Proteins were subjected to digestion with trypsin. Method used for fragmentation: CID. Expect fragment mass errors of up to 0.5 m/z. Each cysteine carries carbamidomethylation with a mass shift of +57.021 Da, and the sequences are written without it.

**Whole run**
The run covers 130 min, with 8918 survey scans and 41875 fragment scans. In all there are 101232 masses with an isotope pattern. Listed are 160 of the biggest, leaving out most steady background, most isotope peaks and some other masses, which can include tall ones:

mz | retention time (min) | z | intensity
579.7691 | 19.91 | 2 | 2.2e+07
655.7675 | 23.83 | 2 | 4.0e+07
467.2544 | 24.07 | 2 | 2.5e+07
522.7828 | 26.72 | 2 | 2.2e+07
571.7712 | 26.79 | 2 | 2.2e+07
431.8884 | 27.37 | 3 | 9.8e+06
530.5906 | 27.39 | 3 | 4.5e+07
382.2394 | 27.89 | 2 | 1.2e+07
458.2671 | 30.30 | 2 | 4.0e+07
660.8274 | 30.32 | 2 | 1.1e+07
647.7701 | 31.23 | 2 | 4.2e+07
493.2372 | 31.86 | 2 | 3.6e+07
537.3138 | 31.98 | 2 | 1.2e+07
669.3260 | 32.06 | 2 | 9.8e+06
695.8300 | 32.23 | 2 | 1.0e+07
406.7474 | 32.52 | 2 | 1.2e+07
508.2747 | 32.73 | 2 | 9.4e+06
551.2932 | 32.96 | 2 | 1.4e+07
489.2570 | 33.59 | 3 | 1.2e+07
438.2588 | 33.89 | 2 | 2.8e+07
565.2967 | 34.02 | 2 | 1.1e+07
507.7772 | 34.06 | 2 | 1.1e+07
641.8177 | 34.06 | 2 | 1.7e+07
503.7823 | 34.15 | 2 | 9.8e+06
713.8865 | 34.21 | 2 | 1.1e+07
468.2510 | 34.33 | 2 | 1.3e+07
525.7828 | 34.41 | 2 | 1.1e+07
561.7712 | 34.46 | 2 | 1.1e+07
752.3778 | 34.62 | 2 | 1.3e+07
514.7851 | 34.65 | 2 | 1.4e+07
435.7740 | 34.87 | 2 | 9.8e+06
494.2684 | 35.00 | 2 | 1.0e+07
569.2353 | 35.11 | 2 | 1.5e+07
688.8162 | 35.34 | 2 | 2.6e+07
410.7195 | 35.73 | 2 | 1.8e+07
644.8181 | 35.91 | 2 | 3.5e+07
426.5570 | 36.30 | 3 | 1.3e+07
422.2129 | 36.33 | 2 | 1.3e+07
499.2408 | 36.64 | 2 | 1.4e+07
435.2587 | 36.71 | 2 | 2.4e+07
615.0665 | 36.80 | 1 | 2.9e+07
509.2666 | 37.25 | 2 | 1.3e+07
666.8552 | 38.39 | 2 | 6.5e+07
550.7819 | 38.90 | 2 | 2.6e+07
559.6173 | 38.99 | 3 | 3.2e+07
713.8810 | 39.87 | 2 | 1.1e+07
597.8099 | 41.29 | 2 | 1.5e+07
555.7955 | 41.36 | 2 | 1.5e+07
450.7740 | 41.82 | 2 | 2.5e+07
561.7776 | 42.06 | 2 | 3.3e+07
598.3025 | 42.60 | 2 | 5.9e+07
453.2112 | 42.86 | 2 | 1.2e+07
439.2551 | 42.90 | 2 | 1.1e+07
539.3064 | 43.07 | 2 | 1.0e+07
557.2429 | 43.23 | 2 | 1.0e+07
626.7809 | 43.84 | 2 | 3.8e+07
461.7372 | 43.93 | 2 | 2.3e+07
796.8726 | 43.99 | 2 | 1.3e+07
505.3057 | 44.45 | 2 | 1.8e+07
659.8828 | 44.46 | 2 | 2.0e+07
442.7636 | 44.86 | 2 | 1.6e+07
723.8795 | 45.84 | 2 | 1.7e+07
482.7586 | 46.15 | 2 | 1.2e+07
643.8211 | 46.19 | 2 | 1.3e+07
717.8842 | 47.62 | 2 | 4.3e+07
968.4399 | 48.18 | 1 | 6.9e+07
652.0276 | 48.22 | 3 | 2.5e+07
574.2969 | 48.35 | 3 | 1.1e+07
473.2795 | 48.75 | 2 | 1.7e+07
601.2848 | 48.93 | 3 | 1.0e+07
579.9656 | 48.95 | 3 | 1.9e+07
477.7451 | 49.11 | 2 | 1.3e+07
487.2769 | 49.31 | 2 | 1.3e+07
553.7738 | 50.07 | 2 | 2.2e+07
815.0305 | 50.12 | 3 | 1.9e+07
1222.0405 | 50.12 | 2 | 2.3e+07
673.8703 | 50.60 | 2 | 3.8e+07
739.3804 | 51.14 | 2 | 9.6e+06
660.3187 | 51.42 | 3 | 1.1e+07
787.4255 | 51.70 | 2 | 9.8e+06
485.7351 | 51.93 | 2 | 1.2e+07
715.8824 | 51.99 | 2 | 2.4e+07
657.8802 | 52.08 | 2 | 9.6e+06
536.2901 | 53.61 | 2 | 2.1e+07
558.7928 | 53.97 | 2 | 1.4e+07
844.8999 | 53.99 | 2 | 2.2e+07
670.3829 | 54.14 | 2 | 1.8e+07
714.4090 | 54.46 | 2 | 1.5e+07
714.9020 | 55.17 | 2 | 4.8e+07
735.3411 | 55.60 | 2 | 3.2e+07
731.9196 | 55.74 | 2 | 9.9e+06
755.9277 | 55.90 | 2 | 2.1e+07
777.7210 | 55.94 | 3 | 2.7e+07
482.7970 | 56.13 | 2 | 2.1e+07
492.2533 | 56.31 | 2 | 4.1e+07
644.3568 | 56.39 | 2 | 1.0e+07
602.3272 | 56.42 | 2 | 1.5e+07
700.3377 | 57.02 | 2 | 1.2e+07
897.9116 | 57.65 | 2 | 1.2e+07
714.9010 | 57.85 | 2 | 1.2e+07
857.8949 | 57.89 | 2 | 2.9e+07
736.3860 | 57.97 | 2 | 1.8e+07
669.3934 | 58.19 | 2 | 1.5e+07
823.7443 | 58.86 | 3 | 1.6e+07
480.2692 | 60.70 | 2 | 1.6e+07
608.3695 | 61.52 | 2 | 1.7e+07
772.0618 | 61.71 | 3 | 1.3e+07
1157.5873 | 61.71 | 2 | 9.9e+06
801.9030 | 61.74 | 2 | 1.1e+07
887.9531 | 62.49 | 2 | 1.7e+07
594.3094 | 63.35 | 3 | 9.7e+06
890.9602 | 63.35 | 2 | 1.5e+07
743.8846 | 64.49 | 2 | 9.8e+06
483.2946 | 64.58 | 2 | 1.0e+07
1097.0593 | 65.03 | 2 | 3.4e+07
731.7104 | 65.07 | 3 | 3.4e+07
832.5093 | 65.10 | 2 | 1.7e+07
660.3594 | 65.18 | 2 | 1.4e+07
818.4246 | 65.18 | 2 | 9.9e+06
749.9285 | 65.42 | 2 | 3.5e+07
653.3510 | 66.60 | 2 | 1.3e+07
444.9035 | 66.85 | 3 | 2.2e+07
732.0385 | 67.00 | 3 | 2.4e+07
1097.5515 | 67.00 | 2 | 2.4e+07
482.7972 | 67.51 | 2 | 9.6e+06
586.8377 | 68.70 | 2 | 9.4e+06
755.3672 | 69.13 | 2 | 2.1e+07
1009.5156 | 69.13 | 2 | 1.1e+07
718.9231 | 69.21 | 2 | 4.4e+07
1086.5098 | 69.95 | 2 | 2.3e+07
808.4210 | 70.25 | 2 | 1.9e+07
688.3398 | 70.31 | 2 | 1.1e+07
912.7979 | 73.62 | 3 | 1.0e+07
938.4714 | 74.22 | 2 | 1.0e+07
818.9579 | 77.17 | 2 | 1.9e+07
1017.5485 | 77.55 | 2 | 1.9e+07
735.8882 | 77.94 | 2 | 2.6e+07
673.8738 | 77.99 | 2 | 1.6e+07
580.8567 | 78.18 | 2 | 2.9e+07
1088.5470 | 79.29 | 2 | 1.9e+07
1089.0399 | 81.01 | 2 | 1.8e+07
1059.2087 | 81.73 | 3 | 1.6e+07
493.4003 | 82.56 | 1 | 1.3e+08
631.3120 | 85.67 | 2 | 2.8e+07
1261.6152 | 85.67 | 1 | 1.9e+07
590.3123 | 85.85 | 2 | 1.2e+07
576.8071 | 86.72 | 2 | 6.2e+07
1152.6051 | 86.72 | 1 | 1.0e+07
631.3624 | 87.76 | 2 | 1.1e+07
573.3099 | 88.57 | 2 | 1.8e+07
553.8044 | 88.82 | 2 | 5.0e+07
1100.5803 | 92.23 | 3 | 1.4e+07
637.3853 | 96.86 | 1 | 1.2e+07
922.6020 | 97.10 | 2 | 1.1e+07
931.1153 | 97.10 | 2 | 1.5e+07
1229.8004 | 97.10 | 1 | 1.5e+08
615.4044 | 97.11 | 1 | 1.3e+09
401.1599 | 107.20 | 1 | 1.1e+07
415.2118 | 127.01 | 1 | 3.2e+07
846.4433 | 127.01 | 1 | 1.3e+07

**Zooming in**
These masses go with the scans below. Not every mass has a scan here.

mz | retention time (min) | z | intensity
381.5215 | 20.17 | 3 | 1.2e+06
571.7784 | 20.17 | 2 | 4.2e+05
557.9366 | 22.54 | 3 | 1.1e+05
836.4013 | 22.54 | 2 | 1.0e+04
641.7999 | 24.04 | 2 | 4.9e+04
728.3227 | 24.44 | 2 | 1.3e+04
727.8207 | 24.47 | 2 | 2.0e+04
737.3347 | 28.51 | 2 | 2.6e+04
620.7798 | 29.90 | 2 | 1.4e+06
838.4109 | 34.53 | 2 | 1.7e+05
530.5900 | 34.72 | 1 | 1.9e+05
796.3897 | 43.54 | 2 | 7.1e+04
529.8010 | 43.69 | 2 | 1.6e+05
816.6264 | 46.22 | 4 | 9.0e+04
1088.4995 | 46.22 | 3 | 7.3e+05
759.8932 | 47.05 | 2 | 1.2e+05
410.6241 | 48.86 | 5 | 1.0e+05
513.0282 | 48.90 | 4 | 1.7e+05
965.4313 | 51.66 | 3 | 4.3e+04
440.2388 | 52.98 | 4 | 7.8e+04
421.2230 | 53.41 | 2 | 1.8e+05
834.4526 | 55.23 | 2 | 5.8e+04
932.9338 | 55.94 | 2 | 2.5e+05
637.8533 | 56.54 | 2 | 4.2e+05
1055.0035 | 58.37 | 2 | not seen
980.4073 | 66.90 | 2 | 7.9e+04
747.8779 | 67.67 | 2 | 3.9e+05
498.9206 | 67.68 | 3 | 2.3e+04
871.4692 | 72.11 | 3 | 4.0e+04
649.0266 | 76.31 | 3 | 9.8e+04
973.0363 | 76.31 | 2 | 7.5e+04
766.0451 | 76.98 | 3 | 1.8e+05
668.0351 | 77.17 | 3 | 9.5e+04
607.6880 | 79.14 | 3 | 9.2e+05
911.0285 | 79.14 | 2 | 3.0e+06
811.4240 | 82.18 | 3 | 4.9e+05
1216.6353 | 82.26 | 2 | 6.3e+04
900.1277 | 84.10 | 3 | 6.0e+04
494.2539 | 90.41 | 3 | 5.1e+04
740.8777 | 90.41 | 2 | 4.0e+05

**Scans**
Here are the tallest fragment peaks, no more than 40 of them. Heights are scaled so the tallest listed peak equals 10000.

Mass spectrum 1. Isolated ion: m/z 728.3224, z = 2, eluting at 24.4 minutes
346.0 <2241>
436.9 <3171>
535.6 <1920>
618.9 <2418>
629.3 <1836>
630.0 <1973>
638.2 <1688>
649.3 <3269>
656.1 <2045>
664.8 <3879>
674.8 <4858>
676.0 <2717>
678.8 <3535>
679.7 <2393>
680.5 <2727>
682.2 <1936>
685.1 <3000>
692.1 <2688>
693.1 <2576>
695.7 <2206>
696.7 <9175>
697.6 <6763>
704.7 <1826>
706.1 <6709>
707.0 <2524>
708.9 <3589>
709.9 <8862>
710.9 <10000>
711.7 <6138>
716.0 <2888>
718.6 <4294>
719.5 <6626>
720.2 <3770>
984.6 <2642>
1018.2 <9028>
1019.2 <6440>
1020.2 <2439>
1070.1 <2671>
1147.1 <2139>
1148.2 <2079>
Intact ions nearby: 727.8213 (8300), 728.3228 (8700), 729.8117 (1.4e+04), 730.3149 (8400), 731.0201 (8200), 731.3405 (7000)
Best match: unknown

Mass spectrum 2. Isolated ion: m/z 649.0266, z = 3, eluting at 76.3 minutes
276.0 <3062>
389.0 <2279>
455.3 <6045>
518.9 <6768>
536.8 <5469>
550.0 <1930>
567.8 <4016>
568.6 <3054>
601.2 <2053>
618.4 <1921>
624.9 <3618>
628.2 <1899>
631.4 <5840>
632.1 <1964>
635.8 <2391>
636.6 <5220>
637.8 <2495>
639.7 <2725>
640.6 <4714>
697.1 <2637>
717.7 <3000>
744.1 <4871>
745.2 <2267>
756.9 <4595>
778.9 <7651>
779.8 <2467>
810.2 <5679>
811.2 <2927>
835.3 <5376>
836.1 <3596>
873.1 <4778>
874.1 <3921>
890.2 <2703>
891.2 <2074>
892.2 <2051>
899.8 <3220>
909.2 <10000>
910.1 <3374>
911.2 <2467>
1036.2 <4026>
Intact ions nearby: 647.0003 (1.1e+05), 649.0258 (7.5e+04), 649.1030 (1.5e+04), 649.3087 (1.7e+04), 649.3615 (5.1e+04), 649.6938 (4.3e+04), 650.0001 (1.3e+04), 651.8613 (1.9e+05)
Best match: VQNELLLVYENQLLEK
Certainty: 0.90
Interpreted peaks: [(276.0, "y2"), (389.0, "y3"), (744.1, "y6"), (873.1, "y7"), (1036.2, "y8"), (518.9, "y8++"), (624.9, "y10++"), (697.1, "b6"), (810.2, "b7"), (909.2, "b8"), (455.3, "b8++"), (536.8, "b9++"), (601.2, "b10++"), (778.9, "b13++"), (835.3, "b14++"), (899.8, "b15++"), (745.2, "y6 iso1"), (811.2, "b7 iso1"), (910.1, "b8 iso1")]

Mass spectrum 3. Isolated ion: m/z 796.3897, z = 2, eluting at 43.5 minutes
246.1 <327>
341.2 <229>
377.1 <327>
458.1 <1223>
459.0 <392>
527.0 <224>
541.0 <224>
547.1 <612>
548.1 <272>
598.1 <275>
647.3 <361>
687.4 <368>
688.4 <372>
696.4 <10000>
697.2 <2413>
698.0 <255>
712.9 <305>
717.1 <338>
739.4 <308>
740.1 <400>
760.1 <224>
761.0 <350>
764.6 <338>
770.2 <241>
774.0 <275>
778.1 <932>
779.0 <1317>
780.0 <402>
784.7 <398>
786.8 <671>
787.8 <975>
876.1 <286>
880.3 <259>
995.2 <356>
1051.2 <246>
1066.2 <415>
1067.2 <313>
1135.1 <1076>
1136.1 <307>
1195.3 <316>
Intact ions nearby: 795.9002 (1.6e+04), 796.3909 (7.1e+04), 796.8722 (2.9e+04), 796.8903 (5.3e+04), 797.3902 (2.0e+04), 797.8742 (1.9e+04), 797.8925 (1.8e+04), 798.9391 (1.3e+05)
Best match: ISPQDNNYIGLSDR
Certainty: 0.90
Interpreted peaks: [(377.1, "y3"), (696.4, "y12++")]

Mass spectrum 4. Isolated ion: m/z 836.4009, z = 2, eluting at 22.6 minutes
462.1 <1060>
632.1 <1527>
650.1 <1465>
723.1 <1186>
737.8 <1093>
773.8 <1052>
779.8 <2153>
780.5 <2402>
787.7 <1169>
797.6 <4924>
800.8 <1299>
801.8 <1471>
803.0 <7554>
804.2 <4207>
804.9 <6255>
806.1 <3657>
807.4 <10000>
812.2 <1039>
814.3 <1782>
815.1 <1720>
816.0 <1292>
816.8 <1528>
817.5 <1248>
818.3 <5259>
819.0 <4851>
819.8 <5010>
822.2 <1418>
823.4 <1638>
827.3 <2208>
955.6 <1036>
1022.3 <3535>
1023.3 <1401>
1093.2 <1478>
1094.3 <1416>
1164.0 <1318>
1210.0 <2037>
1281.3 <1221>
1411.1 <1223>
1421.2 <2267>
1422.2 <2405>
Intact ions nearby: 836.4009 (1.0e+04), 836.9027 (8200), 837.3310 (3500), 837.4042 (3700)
Best match: IHQEAASESSGLAESR
Certainty: 0.99
Interpreted peaks: [(462.1, "y4"), (1022.3, "y10"), (1093.2, "y11"), (1421.2, "y14"), (779.8, "y15++"), (650.1, "b6"), (1281.3, "b13"), (632.1, "y6 or b6-H2O"), (827.3, "parent-H2O++"), (1422.2, "y14 iso1")]

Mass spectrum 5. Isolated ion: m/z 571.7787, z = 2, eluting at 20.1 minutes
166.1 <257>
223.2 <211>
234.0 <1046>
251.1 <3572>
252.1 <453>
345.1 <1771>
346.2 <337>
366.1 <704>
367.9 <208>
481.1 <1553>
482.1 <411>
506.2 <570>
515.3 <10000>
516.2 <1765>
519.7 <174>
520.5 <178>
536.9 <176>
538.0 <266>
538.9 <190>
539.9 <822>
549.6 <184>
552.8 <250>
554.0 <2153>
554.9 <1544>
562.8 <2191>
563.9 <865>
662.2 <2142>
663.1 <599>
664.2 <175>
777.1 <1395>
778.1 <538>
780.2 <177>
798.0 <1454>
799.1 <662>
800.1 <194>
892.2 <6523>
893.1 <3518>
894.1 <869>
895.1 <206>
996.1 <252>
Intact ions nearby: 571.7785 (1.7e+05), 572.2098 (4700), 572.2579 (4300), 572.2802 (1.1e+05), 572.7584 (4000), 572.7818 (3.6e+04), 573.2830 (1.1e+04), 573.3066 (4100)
Best match: IHDDGPYPTK
Certainty: 0.99
Interpreted peaks: [(345.1, "y3"), (662.2, "y6"), (777.1, "y7"), (892.2, "y8"), (515.3, "y9++"), (251.1, "b2"), (366.1, "b3"), (481.1, "b4"), (538.0, "b5"), (798.0, "b7"), (996.1, "b9"), (506.2, "y9-H2O++"), (234.0, "b2-NH3"), (780.2, "b7-H2O"), (223.2, "a2"), (562.8, "parent-H2O++"), (482.1, "b4 iso1"), (663.1, "y6 iso1"), (778.1, "y7 iso1"), (799.1, "b7 iso1"), (893.1, "y8 iso1")]

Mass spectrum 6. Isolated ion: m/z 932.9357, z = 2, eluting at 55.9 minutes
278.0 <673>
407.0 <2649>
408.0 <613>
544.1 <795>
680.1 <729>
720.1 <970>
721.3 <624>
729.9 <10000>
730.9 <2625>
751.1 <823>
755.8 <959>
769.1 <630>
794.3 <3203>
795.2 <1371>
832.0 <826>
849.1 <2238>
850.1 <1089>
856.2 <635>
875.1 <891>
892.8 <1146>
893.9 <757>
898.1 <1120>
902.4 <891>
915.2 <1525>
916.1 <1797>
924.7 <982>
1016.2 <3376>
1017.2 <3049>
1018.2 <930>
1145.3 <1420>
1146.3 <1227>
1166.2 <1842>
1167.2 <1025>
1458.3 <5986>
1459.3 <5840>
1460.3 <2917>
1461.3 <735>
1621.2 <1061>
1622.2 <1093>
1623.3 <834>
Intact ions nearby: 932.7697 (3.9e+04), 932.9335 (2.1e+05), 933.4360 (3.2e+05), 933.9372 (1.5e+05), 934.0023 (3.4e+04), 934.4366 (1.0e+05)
Best match: NYEPSEEPFDINSVPK
Certainty: 0.90
Interpreted peaks: [(544.1, "y5"), (1016.2, "y9"), (1145.3, "y10"), (1458.3, "y13"), (729.9, "y13++"), (794.3, "y14++"), (278.0, "b2"), (407.0, "b3"), (720.1, "b6"), (849.1, "b7"), (832.0, "b7-NH3"), (924.7, "parent-NH3++"), (408.0, "b3 iso1"), (850.1, "b7 iso1"), (1146.3, "y10 iso1"), (1459.3, "y13 iso1")]

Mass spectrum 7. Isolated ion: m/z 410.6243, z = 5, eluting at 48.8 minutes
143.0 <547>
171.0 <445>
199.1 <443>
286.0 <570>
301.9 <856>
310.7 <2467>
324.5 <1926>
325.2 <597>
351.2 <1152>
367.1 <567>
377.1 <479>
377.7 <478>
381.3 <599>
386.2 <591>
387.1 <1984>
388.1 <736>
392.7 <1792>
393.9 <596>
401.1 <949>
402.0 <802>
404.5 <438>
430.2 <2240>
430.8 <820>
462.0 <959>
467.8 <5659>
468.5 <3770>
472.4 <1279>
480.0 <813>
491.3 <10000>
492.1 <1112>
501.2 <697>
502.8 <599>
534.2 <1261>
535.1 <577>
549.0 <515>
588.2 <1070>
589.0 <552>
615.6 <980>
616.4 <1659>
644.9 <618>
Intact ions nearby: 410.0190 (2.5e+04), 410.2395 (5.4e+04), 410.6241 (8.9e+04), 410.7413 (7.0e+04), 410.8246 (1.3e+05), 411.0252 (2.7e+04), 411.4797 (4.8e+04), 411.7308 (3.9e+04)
Best match: YKQEVLLGHLDWSPVHK
Certainty: 0.95
Interpreted peaks: [(491.3, "y8++"), (588.2, "y10++"), (392.7, "y10+++"), (644.9, "y11++"), (381.3, "b6++")]

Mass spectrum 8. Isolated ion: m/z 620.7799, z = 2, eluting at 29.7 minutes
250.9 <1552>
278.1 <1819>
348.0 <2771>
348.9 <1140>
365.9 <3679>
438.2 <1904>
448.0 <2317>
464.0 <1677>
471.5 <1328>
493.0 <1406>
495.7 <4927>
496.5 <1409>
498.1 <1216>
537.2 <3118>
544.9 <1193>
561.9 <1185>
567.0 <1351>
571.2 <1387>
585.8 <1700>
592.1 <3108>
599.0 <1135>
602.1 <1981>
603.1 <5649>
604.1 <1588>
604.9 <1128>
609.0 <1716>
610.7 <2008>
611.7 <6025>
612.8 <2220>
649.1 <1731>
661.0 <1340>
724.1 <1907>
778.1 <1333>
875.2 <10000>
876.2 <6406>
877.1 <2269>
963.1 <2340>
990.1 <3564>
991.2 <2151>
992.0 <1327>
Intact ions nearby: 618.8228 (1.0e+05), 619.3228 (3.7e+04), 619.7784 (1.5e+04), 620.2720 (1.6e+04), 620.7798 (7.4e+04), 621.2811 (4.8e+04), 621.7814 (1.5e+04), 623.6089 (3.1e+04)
Best match: YSDPSVQADMK
Certainty: 0.99
Interpreted peaks: [(278.1, "y2"), (464.0, "y4"), (592.1, "y5"), (778.1, "y7"), (875.2, "y8"), (438.2, "y8++"), (990.1, "y9"), (495.7, "y9++"), (250.9, "b2"), (365.9, "b3"), (649.1, "b6"), (963.1, "b9"), (348.0, "b3-H2O"), (611.7, "parent-H2O++"), (876.2, "y8 iso1"), (991.2, "y9 iso1")]

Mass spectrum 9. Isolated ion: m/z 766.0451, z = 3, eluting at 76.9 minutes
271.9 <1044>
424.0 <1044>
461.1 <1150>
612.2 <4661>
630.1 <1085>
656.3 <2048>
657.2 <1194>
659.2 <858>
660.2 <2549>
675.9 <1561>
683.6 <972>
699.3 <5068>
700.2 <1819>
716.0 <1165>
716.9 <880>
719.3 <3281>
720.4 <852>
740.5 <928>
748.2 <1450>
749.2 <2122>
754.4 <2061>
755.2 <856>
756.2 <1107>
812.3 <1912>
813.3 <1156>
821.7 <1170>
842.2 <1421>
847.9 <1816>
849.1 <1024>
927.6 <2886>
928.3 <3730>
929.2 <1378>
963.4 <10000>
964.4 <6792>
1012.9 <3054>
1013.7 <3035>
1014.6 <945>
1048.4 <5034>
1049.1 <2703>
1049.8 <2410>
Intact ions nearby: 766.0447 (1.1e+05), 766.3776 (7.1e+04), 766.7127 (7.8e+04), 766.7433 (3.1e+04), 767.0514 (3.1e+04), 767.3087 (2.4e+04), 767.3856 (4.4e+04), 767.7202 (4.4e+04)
Best match: SLAVACFDLSQFIQYHPSGR
Certainty: 0.90
Interpreted peaks: [(847.9, "y14++"), (928.3, "y15++"), (963.4, "y16++"), (1012.9, "y17++"), (675.9, "y17+++"), (1048.4, "y18++"), (699.3, "y18+++ or y6-NH3")]

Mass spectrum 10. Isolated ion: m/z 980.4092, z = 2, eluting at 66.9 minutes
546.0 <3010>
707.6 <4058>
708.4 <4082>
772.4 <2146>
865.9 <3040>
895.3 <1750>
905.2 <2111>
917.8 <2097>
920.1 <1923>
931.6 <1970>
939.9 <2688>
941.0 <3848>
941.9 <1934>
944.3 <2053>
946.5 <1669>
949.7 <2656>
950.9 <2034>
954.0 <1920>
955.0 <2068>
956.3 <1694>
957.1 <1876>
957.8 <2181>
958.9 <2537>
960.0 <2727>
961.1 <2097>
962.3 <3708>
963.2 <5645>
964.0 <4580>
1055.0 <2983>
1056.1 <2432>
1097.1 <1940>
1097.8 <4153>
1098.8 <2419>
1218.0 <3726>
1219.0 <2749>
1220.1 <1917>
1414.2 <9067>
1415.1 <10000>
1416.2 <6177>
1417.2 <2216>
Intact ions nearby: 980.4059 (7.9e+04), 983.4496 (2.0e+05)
Best match: ETWEPVYDDDDFCLR
Certainty: 0.90
Interpreted peaks: [(939.9, "y7"), (1055.0, "y8"), (1218.0, "y9"), (1414.2, "y11"), (707.6, "y11++"), (546.0, "b4"), (905.2, "b7"), (1056.1, "y8 iso1"), (1219.0, "y9 iso1"), (1415.1, "y11 iso1")]

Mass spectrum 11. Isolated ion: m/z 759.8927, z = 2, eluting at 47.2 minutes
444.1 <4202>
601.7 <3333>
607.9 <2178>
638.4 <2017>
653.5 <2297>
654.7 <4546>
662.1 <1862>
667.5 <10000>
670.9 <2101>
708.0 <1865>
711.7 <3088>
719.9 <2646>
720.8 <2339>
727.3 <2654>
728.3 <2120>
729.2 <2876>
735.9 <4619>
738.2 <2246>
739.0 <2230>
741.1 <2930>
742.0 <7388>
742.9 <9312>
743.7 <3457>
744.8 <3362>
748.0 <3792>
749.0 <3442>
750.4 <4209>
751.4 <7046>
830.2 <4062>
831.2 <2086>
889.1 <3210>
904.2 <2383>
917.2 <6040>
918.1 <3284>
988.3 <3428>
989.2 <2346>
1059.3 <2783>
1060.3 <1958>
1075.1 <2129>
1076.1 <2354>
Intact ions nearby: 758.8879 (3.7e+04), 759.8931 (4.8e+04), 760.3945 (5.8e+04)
Best match: ESATAAASPAAFPSLK
Certainty: 0.90
Interpreted peaks: [(444.1, "y4"), (662.1, "y6"), (830.2, "y8"), (917.2, "y9"), (988.3, "y10"), (1059.3, "y11"), (750.4, "parent-H2O++"), (831.2, "y8 iso1"), (918.1, "y9 iso1"), (989.2, "y10 iso1"), (1060.3, "y11 iso1")]

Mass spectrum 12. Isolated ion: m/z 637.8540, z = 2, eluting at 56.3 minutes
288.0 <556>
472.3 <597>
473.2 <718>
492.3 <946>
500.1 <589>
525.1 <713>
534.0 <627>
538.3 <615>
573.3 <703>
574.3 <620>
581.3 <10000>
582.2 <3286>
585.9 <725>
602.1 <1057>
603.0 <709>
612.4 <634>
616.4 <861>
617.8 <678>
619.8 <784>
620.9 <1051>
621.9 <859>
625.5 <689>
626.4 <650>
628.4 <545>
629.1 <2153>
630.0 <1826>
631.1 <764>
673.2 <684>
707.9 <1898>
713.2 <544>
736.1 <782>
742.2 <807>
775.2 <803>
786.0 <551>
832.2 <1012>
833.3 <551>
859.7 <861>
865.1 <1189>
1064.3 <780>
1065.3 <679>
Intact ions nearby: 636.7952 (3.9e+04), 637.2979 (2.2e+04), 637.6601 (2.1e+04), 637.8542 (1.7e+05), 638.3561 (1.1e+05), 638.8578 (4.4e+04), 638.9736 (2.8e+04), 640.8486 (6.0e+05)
Best match: IPAQEVFETLK
Certainty: 0.45
Runners-up: RMGQTTKPSLR (0.10); something unlisted (0.45)
The evidence is split between these peptides.
Interpreted peaks (best match): [(736.1, "y6"), (865.1, "y7"), (1064.3, "y9"), (581.3, "y10++"), (620.9, "b6-NH3")]

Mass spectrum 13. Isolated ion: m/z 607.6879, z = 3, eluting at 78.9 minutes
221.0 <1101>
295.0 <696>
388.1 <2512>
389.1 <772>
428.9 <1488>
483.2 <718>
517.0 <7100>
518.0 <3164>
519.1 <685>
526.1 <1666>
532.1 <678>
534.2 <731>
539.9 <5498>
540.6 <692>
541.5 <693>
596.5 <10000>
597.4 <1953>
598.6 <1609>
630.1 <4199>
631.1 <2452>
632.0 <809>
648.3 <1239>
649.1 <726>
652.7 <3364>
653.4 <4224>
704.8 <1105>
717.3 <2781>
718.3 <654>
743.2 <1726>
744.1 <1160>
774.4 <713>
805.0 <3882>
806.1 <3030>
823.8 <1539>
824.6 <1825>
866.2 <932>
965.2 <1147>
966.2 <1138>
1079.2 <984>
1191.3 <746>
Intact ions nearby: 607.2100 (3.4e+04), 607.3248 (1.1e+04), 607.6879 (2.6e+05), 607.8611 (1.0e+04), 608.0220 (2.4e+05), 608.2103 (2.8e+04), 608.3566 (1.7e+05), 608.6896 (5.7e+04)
Best match: LVAELPEGGVLLLENVR
Certainty: 0.50
Runners-up: LVAEIPEGGVLLLENVR (0.50)
The I/L forms fit the peaks equally well.
Interpreted peaks (best match): [(388.1, "y3"), (517.0, "y4"), (630.1, "y5"), (743.2, "y6"), (428.9, "y7++"), (648.3, "y12++"), (704.8, "y13++"), (805.0, "y15++"), (526.1, "b5"), (866.2, "b9"), (483.2, "b10++"), (539.9, "b11++"), (596.5, "b12++"), (653.4, "b13++"), (717.3, "b14++"), (774.4, "b15++"), (823.8, "b16++"), (389.1, "y3 iso1"), (518.0, "y4 iso1")]

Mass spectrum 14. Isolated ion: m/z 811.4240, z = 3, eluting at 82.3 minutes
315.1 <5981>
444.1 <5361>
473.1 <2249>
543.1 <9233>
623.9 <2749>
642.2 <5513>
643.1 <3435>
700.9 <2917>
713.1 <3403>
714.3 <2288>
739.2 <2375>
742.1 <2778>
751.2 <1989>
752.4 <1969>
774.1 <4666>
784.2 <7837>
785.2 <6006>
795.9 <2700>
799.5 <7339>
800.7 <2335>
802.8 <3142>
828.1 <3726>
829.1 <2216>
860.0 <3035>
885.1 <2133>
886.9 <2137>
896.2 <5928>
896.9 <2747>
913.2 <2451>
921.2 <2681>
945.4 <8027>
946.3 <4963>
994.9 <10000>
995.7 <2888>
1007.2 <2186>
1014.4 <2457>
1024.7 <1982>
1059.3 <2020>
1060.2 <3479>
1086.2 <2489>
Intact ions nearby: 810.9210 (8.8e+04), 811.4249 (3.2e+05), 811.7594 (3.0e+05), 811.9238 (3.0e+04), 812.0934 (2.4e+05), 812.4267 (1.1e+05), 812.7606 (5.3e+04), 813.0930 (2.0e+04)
Best match: TALVDAASVGSLMTTTEAAVVEAPK
Certainty: 0.90
Interpreted peaks: [(315.1, "y3"), (444.1, "y4"), (543.1, "y5"), (713.1, "y7"), (784.2, "y8"), (913.2, "y9"), (1014.4, "y10"), (774.1, "y15++"), (802.8, "y16++"), (1024.7, "y21++"), (828.1, "b9"), (885.1, "b10"), (945.4, "b20++"), (994.9, "b21++"), (1059.3, "b22++"), (700.9, "b15-H2O++"), (751.2, "b16-H2O++"), (642.2, "y6 or b7"), (886.9, "b19-H2O++ or y18-H2O++"), (896.2, "y18++ or b19++"), (829.1, "b9 iso1")]

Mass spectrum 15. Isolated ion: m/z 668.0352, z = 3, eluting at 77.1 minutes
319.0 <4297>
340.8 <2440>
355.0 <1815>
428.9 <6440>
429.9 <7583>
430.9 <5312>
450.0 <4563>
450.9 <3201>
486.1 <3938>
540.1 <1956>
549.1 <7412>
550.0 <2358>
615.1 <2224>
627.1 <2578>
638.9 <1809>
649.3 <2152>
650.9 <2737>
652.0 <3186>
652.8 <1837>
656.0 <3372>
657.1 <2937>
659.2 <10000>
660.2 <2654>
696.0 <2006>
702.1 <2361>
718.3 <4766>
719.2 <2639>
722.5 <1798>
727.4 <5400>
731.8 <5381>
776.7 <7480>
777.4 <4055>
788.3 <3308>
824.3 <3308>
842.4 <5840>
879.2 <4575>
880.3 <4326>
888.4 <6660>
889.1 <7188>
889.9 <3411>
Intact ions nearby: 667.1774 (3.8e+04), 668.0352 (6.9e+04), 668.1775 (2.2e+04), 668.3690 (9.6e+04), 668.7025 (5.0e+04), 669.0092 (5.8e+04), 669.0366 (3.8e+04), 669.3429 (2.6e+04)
Best match: LIQ[+0.9840]AIEDLKLDSLVMGSR
Certainty: 0.85
Runners-up: something unlisted (0.15)
Interpreted peaks: [(319.0, "y3"), (450.0, "y4"), (549.1, "y5"), (731.8, "y13++"), (788.3, "y14++"), (824.3, "y15++"), (888.4, "y16++"), (540.1, "b5"), (627.1, "b11++"), (727.4, "b13++"), (776.7, "b14++"), (842.4, "b15++"), (550.0, "y5 iso1")]

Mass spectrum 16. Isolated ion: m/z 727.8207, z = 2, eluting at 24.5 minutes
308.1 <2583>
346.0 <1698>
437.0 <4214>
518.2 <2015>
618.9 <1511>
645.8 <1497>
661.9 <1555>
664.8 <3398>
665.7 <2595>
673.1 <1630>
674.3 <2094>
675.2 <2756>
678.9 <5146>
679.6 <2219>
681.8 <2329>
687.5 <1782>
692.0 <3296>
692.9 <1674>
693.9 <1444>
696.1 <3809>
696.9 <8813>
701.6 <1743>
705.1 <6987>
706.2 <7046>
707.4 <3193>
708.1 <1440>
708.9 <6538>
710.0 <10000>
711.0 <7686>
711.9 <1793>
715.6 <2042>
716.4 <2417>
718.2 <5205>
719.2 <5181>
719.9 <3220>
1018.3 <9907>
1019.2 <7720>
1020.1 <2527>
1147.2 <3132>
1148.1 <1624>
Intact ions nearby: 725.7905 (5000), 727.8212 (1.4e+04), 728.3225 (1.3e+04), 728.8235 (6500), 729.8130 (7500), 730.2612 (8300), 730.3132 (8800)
Best match: FCEPNTSTNQTR
Certainty: 0.90
Interpreted peaks: [(518.2, "y4"), (618.9, "y5"), (706.2, "y6"), (1018.3, "y9"), (1147.2, "y10"), (308.1, "b2"), (437.0, "b3"), (1019.2, "y9 iso1"), (1148.1, "y10 iso1")]

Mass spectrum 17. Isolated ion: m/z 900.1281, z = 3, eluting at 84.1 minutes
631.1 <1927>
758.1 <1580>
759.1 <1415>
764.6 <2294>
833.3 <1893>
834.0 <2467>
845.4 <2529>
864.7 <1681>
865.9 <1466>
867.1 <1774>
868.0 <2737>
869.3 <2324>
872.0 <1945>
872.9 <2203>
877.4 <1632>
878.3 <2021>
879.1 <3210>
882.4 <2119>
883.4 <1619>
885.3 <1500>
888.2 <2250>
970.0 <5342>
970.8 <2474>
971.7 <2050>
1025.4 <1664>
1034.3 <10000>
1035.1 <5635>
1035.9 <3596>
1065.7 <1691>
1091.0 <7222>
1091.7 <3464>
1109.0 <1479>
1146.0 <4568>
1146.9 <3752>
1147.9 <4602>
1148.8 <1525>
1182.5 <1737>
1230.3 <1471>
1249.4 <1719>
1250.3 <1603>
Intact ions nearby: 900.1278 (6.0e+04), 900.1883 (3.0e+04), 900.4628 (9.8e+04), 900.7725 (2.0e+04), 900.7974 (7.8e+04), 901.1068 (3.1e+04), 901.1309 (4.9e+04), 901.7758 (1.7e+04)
Best match: VTGM[+15.9949]LLEMDQTEVLHLLESPDALK
Certainty: 0.90
Interpreted peaks: [(970.0, "y17++"), (1034.3, "y18++"), (1091.0, "y19++"), (1147.9, "y20++"), (1249.4, "y22++"), (867.1, "y23+++"), (631.1, "b6")]

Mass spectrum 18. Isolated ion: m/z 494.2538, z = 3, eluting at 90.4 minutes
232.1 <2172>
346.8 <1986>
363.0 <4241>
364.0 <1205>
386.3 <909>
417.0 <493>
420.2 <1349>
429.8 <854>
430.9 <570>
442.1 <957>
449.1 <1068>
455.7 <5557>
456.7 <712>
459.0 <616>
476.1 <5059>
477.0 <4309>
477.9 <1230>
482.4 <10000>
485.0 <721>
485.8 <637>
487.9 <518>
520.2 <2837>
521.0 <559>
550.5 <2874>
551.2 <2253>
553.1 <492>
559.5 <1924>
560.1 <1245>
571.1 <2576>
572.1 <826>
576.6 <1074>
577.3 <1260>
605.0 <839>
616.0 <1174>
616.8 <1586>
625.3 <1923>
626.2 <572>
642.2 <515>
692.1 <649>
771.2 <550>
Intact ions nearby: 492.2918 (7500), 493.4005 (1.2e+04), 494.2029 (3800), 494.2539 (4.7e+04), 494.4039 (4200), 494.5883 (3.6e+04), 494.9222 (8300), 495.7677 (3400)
Best match: GGTLLEAFSELMGR
Certainty: 0.99
Interpreted peaks: [(232.1, "y2"), (363.0, "y3"), (476.1, "y4"), (605.0, "y5"), (692.1, "y6"), (346.8, "y6++"), (420.2, "y7++"), (455.7, "y8++"), (520.2, "y9++"), (576.6, "y10++"), (442.1, "b5"), (571.1, "b6"), (642.2, "b7"), (559.5, "b11++"), (625.3, "b12++"), (553.1, "b6-H2O"), (771.2, "b8-H2O"), (386.3, "b8-H2O++"), (429.8, "b9-H2O++"), (364.0, "y3 iso1"), (572.1, "b6 iso1")]

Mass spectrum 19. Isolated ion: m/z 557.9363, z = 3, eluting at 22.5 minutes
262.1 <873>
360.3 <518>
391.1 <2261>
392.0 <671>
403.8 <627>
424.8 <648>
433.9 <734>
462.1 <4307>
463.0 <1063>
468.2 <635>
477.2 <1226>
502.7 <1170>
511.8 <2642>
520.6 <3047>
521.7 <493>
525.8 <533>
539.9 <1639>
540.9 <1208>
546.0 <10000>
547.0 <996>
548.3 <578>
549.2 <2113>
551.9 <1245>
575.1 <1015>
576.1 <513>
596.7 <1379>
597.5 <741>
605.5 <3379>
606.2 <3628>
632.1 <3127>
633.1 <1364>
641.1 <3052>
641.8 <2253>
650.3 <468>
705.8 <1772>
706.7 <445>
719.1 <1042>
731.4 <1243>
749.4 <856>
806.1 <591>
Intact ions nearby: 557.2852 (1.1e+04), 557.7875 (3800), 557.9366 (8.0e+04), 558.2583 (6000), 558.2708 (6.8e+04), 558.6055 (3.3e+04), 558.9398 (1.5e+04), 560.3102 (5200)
Best match: IHQEAASESSGLAESR
Certainty: 0.99
Interpreted peaks: [(262.1, "y2"), (391.1, "y3"), (462.1, "y4"), (575.1, "y5"), (632.1, "y6"), (719.1, "y7"), (806.1, "y8"), (403.8, "y8++"), (650.3, "b6"), (433.9, "b8++"), (477.2, "b9++"), (520.6, "b10++"), (549.2, "b11++"), (606.2, "b12++"), (641.1, "b13++"), (705.8, "b14++"), (749.4, "b15++"), (502.7, "y10-H2O++"), (424.8, "b8-H2O++"), (596.7, "b12-H2O++"), (511.8, "y10++ or b10-H2O++"), (551.9, "parent-H2O+++"), (392.0, "y3 iso1"), (463.0, "y4 iso1"), (576.1, "y5 iso1"), (633.1, "y6 iso1")]

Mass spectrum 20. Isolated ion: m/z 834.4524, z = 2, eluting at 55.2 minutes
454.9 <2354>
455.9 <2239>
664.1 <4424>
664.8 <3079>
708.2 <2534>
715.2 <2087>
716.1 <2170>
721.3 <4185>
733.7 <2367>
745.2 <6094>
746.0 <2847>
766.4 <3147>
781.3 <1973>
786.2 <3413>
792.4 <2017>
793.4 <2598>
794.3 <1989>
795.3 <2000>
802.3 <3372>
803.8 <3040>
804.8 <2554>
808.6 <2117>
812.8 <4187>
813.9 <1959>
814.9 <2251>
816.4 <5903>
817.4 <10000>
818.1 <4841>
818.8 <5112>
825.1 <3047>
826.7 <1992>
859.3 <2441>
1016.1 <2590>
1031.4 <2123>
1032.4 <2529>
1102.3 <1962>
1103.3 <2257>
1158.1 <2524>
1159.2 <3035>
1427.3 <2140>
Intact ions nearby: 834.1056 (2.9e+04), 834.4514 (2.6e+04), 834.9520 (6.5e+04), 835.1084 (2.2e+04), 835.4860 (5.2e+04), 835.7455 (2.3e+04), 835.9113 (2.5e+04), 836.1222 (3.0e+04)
Best match: LLAVLGGNANPSADDLK
Certainty: 0.70
Runners-up: something unlisted (0.30)
Interpreted peaks: [(745.2, "y7"), (859.3, "y8"), (721.3, "y15++"), (792.4, "b9-NH3"), (781.3, "a9"), (825.1, "parent-H2O++"), (746.0, "y7 iso1")]

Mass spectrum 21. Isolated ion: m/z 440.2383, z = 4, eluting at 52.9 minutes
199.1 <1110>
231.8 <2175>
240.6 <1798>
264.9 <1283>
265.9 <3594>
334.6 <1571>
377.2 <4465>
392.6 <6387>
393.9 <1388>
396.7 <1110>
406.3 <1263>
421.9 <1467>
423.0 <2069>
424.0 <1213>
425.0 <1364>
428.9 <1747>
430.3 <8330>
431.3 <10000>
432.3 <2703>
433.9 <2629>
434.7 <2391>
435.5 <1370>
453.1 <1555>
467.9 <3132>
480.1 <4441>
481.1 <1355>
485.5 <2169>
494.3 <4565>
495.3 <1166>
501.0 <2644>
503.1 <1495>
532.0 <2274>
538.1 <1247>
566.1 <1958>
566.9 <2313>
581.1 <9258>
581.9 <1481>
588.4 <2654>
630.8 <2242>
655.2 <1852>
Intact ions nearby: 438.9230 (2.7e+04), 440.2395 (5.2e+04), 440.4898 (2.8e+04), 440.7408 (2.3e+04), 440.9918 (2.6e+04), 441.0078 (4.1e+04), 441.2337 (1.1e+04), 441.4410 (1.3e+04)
Best match: QEVLLGHLDWSPVHK
Certainty: 0.99
Interpreted peaks: [(480.1, "y4"), (377.2, "y6++"), (588.4, "y10++"), (392.6, "y10+++"), (430.3, "y11+++"), (467.9, "y12+++"), (494.3, "b9-H2O++"), (481.1, "y4 iso1")]

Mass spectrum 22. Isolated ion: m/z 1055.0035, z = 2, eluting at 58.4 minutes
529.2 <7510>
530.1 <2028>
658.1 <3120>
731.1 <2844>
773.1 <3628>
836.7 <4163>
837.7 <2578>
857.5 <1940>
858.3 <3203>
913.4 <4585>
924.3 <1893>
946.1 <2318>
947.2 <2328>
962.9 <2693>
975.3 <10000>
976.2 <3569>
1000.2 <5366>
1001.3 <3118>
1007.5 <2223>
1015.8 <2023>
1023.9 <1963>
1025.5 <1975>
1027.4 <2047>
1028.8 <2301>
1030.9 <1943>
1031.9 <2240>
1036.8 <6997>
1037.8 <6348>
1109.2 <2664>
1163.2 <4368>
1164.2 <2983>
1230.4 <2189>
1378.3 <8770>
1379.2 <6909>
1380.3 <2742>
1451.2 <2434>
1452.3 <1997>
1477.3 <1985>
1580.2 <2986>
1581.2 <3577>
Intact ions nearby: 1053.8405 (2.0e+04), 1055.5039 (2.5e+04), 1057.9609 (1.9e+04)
Best match: IAVCGMVSQYNLDEPEGVK
Certainty: 0.99
Interpreted peaks: [(529.2, "y5"), (658.1, "y6"), (773.1, "y7"), (1000.2, "y9"), (1163.2, "y10"), (1378.3, "y12"), (1477.3, "y13"), (913.4, "y16++"), (962.9, "y17++"), (731.1, "b7"), (946.1, "b9"), (1109.2, "b10"), (1451.2, "b13"), (1580.2, "b14"), (530.1, "y5 iso1"), (1001.3, "y9 iso1"), (1164.2, "y10 iso1"), (1379.2, "y12 iso1"), (1452.3, "b13 iso1"), (1581.2, "b14 iso1")]

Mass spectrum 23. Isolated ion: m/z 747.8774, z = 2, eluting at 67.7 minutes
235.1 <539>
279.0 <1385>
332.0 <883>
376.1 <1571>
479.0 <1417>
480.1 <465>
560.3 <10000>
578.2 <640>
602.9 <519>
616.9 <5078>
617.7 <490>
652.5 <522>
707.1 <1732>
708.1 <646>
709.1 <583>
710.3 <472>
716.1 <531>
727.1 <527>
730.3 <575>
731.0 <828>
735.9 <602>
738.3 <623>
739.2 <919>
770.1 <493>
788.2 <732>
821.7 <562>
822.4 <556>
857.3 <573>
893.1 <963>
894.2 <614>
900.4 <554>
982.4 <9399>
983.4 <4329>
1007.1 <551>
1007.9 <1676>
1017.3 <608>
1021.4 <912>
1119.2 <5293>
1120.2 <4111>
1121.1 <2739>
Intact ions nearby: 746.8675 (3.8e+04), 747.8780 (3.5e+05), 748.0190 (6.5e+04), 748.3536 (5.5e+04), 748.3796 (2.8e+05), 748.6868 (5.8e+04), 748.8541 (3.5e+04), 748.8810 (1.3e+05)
Best match: FDLPESVEVFGQK
Certainty: 0.99
Interpreted peaks: [(332.0, "y3"), (479.0, "y4"), (578.2, "y5"), (707.1, "y6"), (893.1, "y8"), (1119.2, "y10"), (560.3, "y10++"), (616.9, "y11++"), (376.1, "b3"), (770.1, "b7-H2O"), (235.1, "a2"), (480.1, "y4 iso1"), (708.1, "y6 iso1"), (894.2, "y8 iso1"), (1120.2, "y10 iso1")]

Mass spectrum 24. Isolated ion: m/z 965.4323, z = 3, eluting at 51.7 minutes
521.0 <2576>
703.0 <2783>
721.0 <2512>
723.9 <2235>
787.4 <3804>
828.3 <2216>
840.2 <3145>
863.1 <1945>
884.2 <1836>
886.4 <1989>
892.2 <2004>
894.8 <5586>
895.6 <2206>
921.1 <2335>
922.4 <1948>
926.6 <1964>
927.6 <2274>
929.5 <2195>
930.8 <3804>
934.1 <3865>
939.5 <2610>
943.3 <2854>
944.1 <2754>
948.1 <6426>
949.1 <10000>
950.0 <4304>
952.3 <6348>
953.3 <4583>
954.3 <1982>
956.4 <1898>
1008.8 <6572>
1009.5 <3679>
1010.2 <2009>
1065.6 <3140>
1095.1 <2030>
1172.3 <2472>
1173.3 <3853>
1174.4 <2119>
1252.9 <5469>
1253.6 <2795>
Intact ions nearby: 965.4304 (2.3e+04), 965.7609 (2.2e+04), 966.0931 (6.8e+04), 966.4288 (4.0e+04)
Best match: GYGLCTNIINGGVECGGNGPDDRVEDR
Certainty: 0.60
Runners-up: something unlisted (0.40)
Interpreted peaks: [(723.9, "y13++"), (894.8, "y17++"), (952.3, "y18++"), (1008.8, "y19++"), (1252.9, "y23++"), (892.2, "y25+++"), (1172.3, "y10 or y22++")]

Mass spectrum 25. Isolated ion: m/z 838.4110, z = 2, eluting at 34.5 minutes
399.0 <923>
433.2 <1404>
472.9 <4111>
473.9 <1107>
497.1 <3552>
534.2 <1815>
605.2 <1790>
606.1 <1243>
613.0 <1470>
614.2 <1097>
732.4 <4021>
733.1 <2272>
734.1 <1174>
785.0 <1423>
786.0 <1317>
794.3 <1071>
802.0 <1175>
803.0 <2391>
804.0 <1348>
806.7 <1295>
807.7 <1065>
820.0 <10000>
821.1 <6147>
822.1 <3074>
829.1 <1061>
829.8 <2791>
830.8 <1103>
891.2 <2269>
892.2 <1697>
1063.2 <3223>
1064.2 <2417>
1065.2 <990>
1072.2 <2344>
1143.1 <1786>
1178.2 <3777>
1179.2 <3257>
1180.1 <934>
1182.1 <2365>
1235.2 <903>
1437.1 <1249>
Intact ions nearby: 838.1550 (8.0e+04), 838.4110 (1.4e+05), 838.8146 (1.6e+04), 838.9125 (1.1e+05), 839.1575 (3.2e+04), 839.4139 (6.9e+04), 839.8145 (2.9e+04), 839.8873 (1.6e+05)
Best match: IVDGLDGDASQATTAGGK
Certainty: 0.99
Interpreted peaks: [(433.2, "y5"), (534.2, "y6"), (605.2, "y7"), (733.1, "y8"), (820.0, "y9"), (891.2, "y10"), (1063.2, "y12"), (1178.2, "y13"), (732.4, "y16++"), (613.0, "b6"), (785.0, "b8"), (829.1, "parent-H2O++"), (734.1, "y8 iso1"), (821.1, "y9 iso1"), (1064.2, "y12 iso1"), (1179.2, "y13 iso1")]

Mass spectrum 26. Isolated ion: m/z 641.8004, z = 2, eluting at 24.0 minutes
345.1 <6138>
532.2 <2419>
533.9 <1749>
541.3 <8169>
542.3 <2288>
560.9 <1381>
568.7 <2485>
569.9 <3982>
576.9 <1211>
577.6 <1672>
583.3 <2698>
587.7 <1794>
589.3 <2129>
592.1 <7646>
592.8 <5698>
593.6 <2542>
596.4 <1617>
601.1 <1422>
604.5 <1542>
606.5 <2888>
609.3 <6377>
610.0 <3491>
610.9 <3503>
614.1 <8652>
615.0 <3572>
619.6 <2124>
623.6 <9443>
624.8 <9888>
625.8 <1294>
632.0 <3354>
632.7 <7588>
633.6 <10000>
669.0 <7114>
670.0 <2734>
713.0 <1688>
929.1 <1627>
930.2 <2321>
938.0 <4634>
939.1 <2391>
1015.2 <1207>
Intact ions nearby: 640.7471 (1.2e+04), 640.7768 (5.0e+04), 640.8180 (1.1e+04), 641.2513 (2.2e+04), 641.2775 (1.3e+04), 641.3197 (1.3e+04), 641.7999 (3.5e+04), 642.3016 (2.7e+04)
Best match: [+42.0106]-SSHSEVPGDPTK
Certainty: 0.98
Interpreted peaks: [(345.1, "y3"), (614.1, "y6"), (713.0, "y7"), (929.1, "y9"), (533.9, "y10++"), (569.9, "b5"), (669.0, "b6"), (938.0, "b9"), (632.7, "parent-H2O++"), (615.0, "y6 iso1"), (670.0, "b6 iso1"), (939.1, "b9 iso1")]

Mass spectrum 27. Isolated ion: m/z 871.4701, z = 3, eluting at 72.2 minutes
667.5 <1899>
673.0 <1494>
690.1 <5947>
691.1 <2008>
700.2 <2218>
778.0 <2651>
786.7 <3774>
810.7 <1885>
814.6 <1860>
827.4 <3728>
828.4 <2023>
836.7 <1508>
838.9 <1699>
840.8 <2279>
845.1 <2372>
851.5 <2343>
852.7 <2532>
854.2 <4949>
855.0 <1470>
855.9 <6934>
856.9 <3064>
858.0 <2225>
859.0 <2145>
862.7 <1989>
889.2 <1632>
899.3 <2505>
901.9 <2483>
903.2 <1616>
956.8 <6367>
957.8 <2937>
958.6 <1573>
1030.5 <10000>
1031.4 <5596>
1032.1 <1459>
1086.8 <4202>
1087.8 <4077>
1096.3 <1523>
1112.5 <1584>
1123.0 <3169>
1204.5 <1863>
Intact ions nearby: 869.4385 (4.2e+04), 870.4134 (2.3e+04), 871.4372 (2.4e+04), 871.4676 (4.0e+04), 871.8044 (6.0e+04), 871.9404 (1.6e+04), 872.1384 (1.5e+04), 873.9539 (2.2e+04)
Best match: GVVIAIFDSGVDPAAAGLQVTSDGKPK
Certainty: 0.90
Interpreted peaks: [(778.0, "y16++"), (855.9, "y18++"), (956.8, "y20++"), (1030.5, "y21++"), (1123.0, "y23++"), (786.7, "y24+++"), (852.7, "y26+++"), (827.4, "y17++ or b18++")]

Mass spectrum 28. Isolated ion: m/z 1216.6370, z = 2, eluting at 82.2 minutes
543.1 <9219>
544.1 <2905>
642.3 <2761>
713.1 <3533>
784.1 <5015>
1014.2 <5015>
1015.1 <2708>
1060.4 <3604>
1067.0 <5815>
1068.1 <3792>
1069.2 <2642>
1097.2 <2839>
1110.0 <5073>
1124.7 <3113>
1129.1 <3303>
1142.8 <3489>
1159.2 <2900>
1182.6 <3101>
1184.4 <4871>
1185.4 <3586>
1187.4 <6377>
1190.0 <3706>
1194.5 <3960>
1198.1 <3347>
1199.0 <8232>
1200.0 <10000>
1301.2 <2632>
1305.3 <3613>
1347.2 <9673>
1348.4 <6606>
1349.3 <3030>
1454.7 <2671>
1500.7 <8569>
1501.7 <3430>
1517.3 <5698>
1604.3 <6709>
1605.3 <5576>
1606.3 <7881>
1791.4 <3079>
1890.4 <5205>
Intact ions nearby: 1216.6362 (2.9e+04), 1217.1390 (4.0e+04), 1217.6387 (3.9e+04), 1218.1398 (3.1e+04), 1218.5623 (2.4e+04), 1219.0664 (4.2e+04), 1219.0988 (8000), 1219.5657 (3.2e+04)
The same neutral mass as scan 14, at another charge and at about the same time. The peaks in common include that scan's y5, y7, y8 and y10.
Best match: TALVDAASVGSLMTTTEAAVVEAPK
Certainty: 0.90
Interpreted peaks: [(543.1, "y5"), (713.1, "y7"), (784.1, "y8"), (1014.2, "y10"), (1347.2, "y13"), (1604.3, "y16"), (1097.2, "y11-H2O"), (642.3, "y6 or b7"), (544.1, "y5 iso1"), (1015.1, "y10 iso1"), (1348.4, "y13 iso1"), (1605.3, "y16 iso1")]

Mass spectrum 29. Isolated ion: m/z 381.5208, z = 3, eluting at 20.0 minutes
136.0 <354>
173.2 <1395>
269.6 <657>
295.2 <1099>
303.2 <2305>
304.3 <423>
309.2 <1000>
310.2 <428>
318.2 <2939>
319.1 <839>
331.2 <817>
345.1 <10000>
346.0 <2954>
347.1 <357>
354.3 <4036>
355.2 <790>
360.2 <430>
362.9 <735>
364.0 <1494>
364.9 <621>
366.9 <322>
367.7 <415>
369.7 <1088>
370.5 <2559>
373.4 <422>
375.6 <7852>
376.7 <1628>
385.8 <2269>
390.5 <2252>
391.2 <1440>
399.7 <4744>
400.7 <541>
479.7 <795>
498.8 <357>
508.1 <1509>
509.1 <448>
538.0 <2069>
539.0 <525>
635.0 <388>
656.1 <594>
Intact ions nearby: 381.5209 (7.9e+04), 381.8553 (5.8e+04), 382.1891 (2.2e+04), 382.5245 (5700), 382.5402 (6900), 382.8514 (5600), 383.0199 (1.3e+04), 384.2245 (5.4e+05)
Best match: IHDDGPYPTK
Certainty: 0.98
Interpreted peaks: [(345.1, "y3"), (173.2, "y3++"), (508.1, "y4"), (303.2, "y5++"), (538.0, "b5"), (269.6, "b5++"), (635.0, "b6"), (318.2, "b6++"), (399.7, "b7++"), (498.8, "b9++"), (309.2, "b6-H2O++"), (390.5, "b7-H2O++"), (375.6, "parent-H2O+++"), (136.0, "imm Y"), (509.1, "y4 iso1"), (539.0, "b5 iso1")]

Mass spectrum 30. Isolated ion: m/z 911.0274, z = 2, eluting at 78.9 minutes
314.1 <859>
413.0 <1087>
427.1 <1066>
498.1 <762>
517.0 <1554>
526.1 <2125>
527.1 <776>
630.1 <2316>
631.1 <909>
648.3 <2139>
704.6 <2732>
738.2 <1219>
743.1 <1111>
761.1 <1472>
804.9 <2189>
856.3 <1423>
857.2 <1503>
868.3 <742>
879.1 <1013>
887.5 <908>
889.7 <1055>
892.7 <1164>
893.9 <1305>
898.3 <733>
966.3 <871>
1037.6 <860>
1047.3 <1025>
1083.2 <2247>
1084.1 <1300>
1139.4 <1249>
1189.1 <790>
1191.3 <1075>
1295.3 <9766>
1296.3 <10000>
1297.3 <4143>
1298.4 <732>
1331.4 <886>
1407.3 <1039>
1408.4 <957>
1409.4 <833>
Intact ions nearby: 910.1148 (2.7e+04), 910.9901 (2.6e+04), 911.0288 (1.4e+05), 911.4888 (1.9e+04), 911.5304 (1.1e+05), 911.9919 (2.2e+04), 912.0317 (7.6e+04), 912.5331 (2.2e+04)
Best match: LVAELPEGGVLLLENVR
Certainty: 0.45
Runners-up: LVAEIPEGGVLLLENVR (0.45)
The I/L forms fit the peaks equally well.
Interpreted peaks (best match): [(517.0, "y4"), (630.1, "y5"), (743.1, "y6"), (856.3, "y7"), (1295.3, "y12"), (648.3, "y12++"), (704.6, "y13++"), (804.9, "y15++"), (413.0, "b4"), (526.1, "b5"), (1191.3, "b12"), (498.1, "a5"), (527.1, "b5 iso1"), (631.1, "y5 iso1"), (1296.3, "y12 iso1")]

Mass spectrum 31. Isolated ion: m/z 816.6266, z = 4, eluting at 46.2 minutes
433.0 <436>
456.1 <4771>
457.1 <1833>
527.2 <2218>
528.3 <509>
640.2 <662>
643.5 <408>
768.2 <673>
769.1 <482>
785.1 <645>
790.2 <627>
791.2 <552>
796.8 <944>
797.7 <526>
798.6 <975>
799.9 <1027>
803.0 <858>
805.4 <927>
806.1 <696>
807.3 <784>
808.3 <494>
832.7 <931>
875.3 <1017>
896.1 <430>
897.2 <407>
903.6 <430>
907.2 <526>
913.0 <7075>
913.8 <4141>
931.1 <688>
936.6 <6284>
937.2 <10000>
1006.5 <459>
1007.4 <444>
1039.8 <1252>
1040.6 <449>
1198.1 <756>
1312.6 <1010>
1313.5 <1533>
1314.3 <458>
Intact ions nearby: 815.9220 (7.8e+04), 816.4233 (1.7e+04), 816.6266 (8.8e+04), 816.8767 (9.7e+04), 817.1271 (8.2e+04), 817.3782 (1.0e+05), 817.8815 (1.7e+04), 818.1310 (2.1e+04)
Best match: [+42.0106]-ASTDPEHREEEESAPAEDEDTGAQIAPIVK
Certainty: 0.90
Interpreted peaks: [(456.1, "y4"), (527.2, "y5"), (640.2, "y6"), (768.2, "y7"), (832.7, "b23+++"), (1312.6, "b24++"), (875.3, "b24+++"), (913.0, "b25+++"), (936.6, "b26+++"), (1039.8, "b29+++"), (796.8, "b14-H2O++"), (803.0, "b22-H2O+++"), (457.1, "y4 iso1"), (528.3, "y5 iso1")]

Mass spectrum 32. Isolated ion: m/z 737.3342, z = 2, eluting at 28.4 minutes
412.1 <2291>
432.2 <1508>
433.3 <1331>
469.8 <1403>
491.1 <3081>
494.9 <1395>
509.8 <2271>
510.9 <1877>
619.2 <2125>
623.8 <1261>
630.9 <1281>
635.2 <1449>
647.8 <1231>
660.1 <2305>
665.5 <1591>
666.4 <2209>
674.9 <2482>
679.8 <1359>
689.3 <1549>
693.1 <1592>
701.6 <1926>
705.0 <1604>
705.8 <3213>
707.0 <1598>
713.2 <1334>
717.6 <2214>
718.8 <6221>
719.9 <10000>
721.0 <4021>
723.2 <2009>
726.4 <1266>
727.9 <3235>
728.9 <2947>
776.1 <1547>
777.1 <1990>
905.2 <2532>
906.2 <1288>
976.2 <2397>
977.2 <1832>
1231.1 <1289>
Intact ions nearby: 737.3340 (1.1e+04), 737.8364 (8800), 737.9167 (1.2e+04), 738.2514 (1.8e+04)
Best match: YGNYAETQDTGVR
Certainty: 0.90
Interpreted peaks: [(432.2, "y4"), (674.9, "y6"), (776.1, "y7"), (905.2, "y8"), (976.2, "y9"), (727.9, "parent-H2O++"), (906.2, "y8 iso1"), (977.2, "y9 iso1")]

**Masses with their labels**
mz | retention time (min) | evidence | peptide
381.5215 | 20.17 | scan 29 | IHDDGPYPTK
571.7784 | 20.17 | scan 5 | IHDDGPYPTK
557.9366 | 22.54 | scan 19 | IHQEAASESSGLAESR
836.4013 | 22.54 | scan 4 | IHQEAASESSGLAESR
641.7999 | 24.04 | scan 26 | [+42.0106]-SSHSEVPGDPTK
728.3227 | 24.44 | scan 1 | unlabelled
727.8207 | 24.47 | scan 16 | FCEPNTSTNQTR
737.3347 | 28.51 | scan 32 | YGNYAETQDTGVR
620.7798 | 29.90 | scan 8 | YSDPSVQADMK
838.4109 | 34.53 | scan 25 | IVDGLDGDASQATTAGGK
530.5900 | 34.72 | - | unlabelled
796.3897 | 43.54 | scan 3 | ISPQDNNYIGLSDR
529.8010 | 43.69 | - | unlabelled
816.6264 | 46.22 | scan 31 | [+42.0106]-ASTDPEHREEEESAPAEDEDTGAQIAPIVK
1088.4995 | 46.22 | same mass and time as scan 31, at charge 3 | [+42.0106]-ASTDPEHREEEESAPAEDEDTGAQIAPIVK
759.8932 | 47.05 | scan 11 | ESATAAASPAAFPSLK
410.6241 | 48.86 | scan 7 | YKQEVLLGHLDWSPVHK
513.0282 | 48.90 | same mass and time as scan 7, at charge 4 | YKQEVLLGHLDWSPVHK
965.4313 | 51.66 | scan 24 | GYGLCTNIINGGVECGGNGPDDRVEDR (uncertain)
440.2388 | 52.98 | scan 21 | QEVLLGHLDWSPVHK
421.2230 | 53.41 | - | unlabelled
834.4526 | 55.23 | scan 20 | LLAVLGGNANPSADDLK (uncertain)
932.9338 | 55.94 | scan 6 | NYEPSEEPFDINSVPK
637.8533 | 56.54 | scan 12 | IPAQEVFETLK (only a guess)
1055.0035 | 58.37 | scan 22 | IAVCGMVSQYNLDEPEGVK
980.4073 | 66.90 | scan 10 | ETWEPVYDDDDFCLR
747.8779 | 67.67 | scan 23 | FDLPESVEVFGQK
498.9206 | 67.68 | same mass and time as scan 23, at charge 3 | FDLPESVEVFGQK
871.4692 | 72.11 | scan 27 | GVVIAIFDSGVDPAAAGLQVTSDGKPK
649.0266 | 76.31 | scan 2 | VQNELLLVYENQLLEK
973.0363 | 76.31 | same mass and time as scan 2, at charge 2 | VQNELLLVYENQLLEK
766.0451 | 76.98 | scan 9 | SLAVACFDLSQFIQYHPSGR
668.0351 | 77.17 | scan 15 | LIQ[+0.9840]AIEDLKLDSLVMGSR
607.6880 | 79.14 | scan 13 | LVAELPEGGVLLLENVR (I or L uncertain)
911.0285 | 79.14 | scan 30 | LVAELPEGGVLLLENVR (I or L uncertain)
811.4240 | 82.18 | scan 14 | TALVDAASVGSLMTTTEAAVVEAPK
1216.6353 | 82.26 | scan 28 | TALVDAASVGSLMTTTEAAVVEAPK
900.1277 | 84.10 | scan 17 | VTGM[+15.9949]LLEMDQTEVLHLLESPDALK
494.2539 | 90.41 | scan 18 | GGTLLEAFSELMGR
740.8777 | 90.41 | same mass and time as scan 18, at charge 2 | GGTLLEAFSELMGR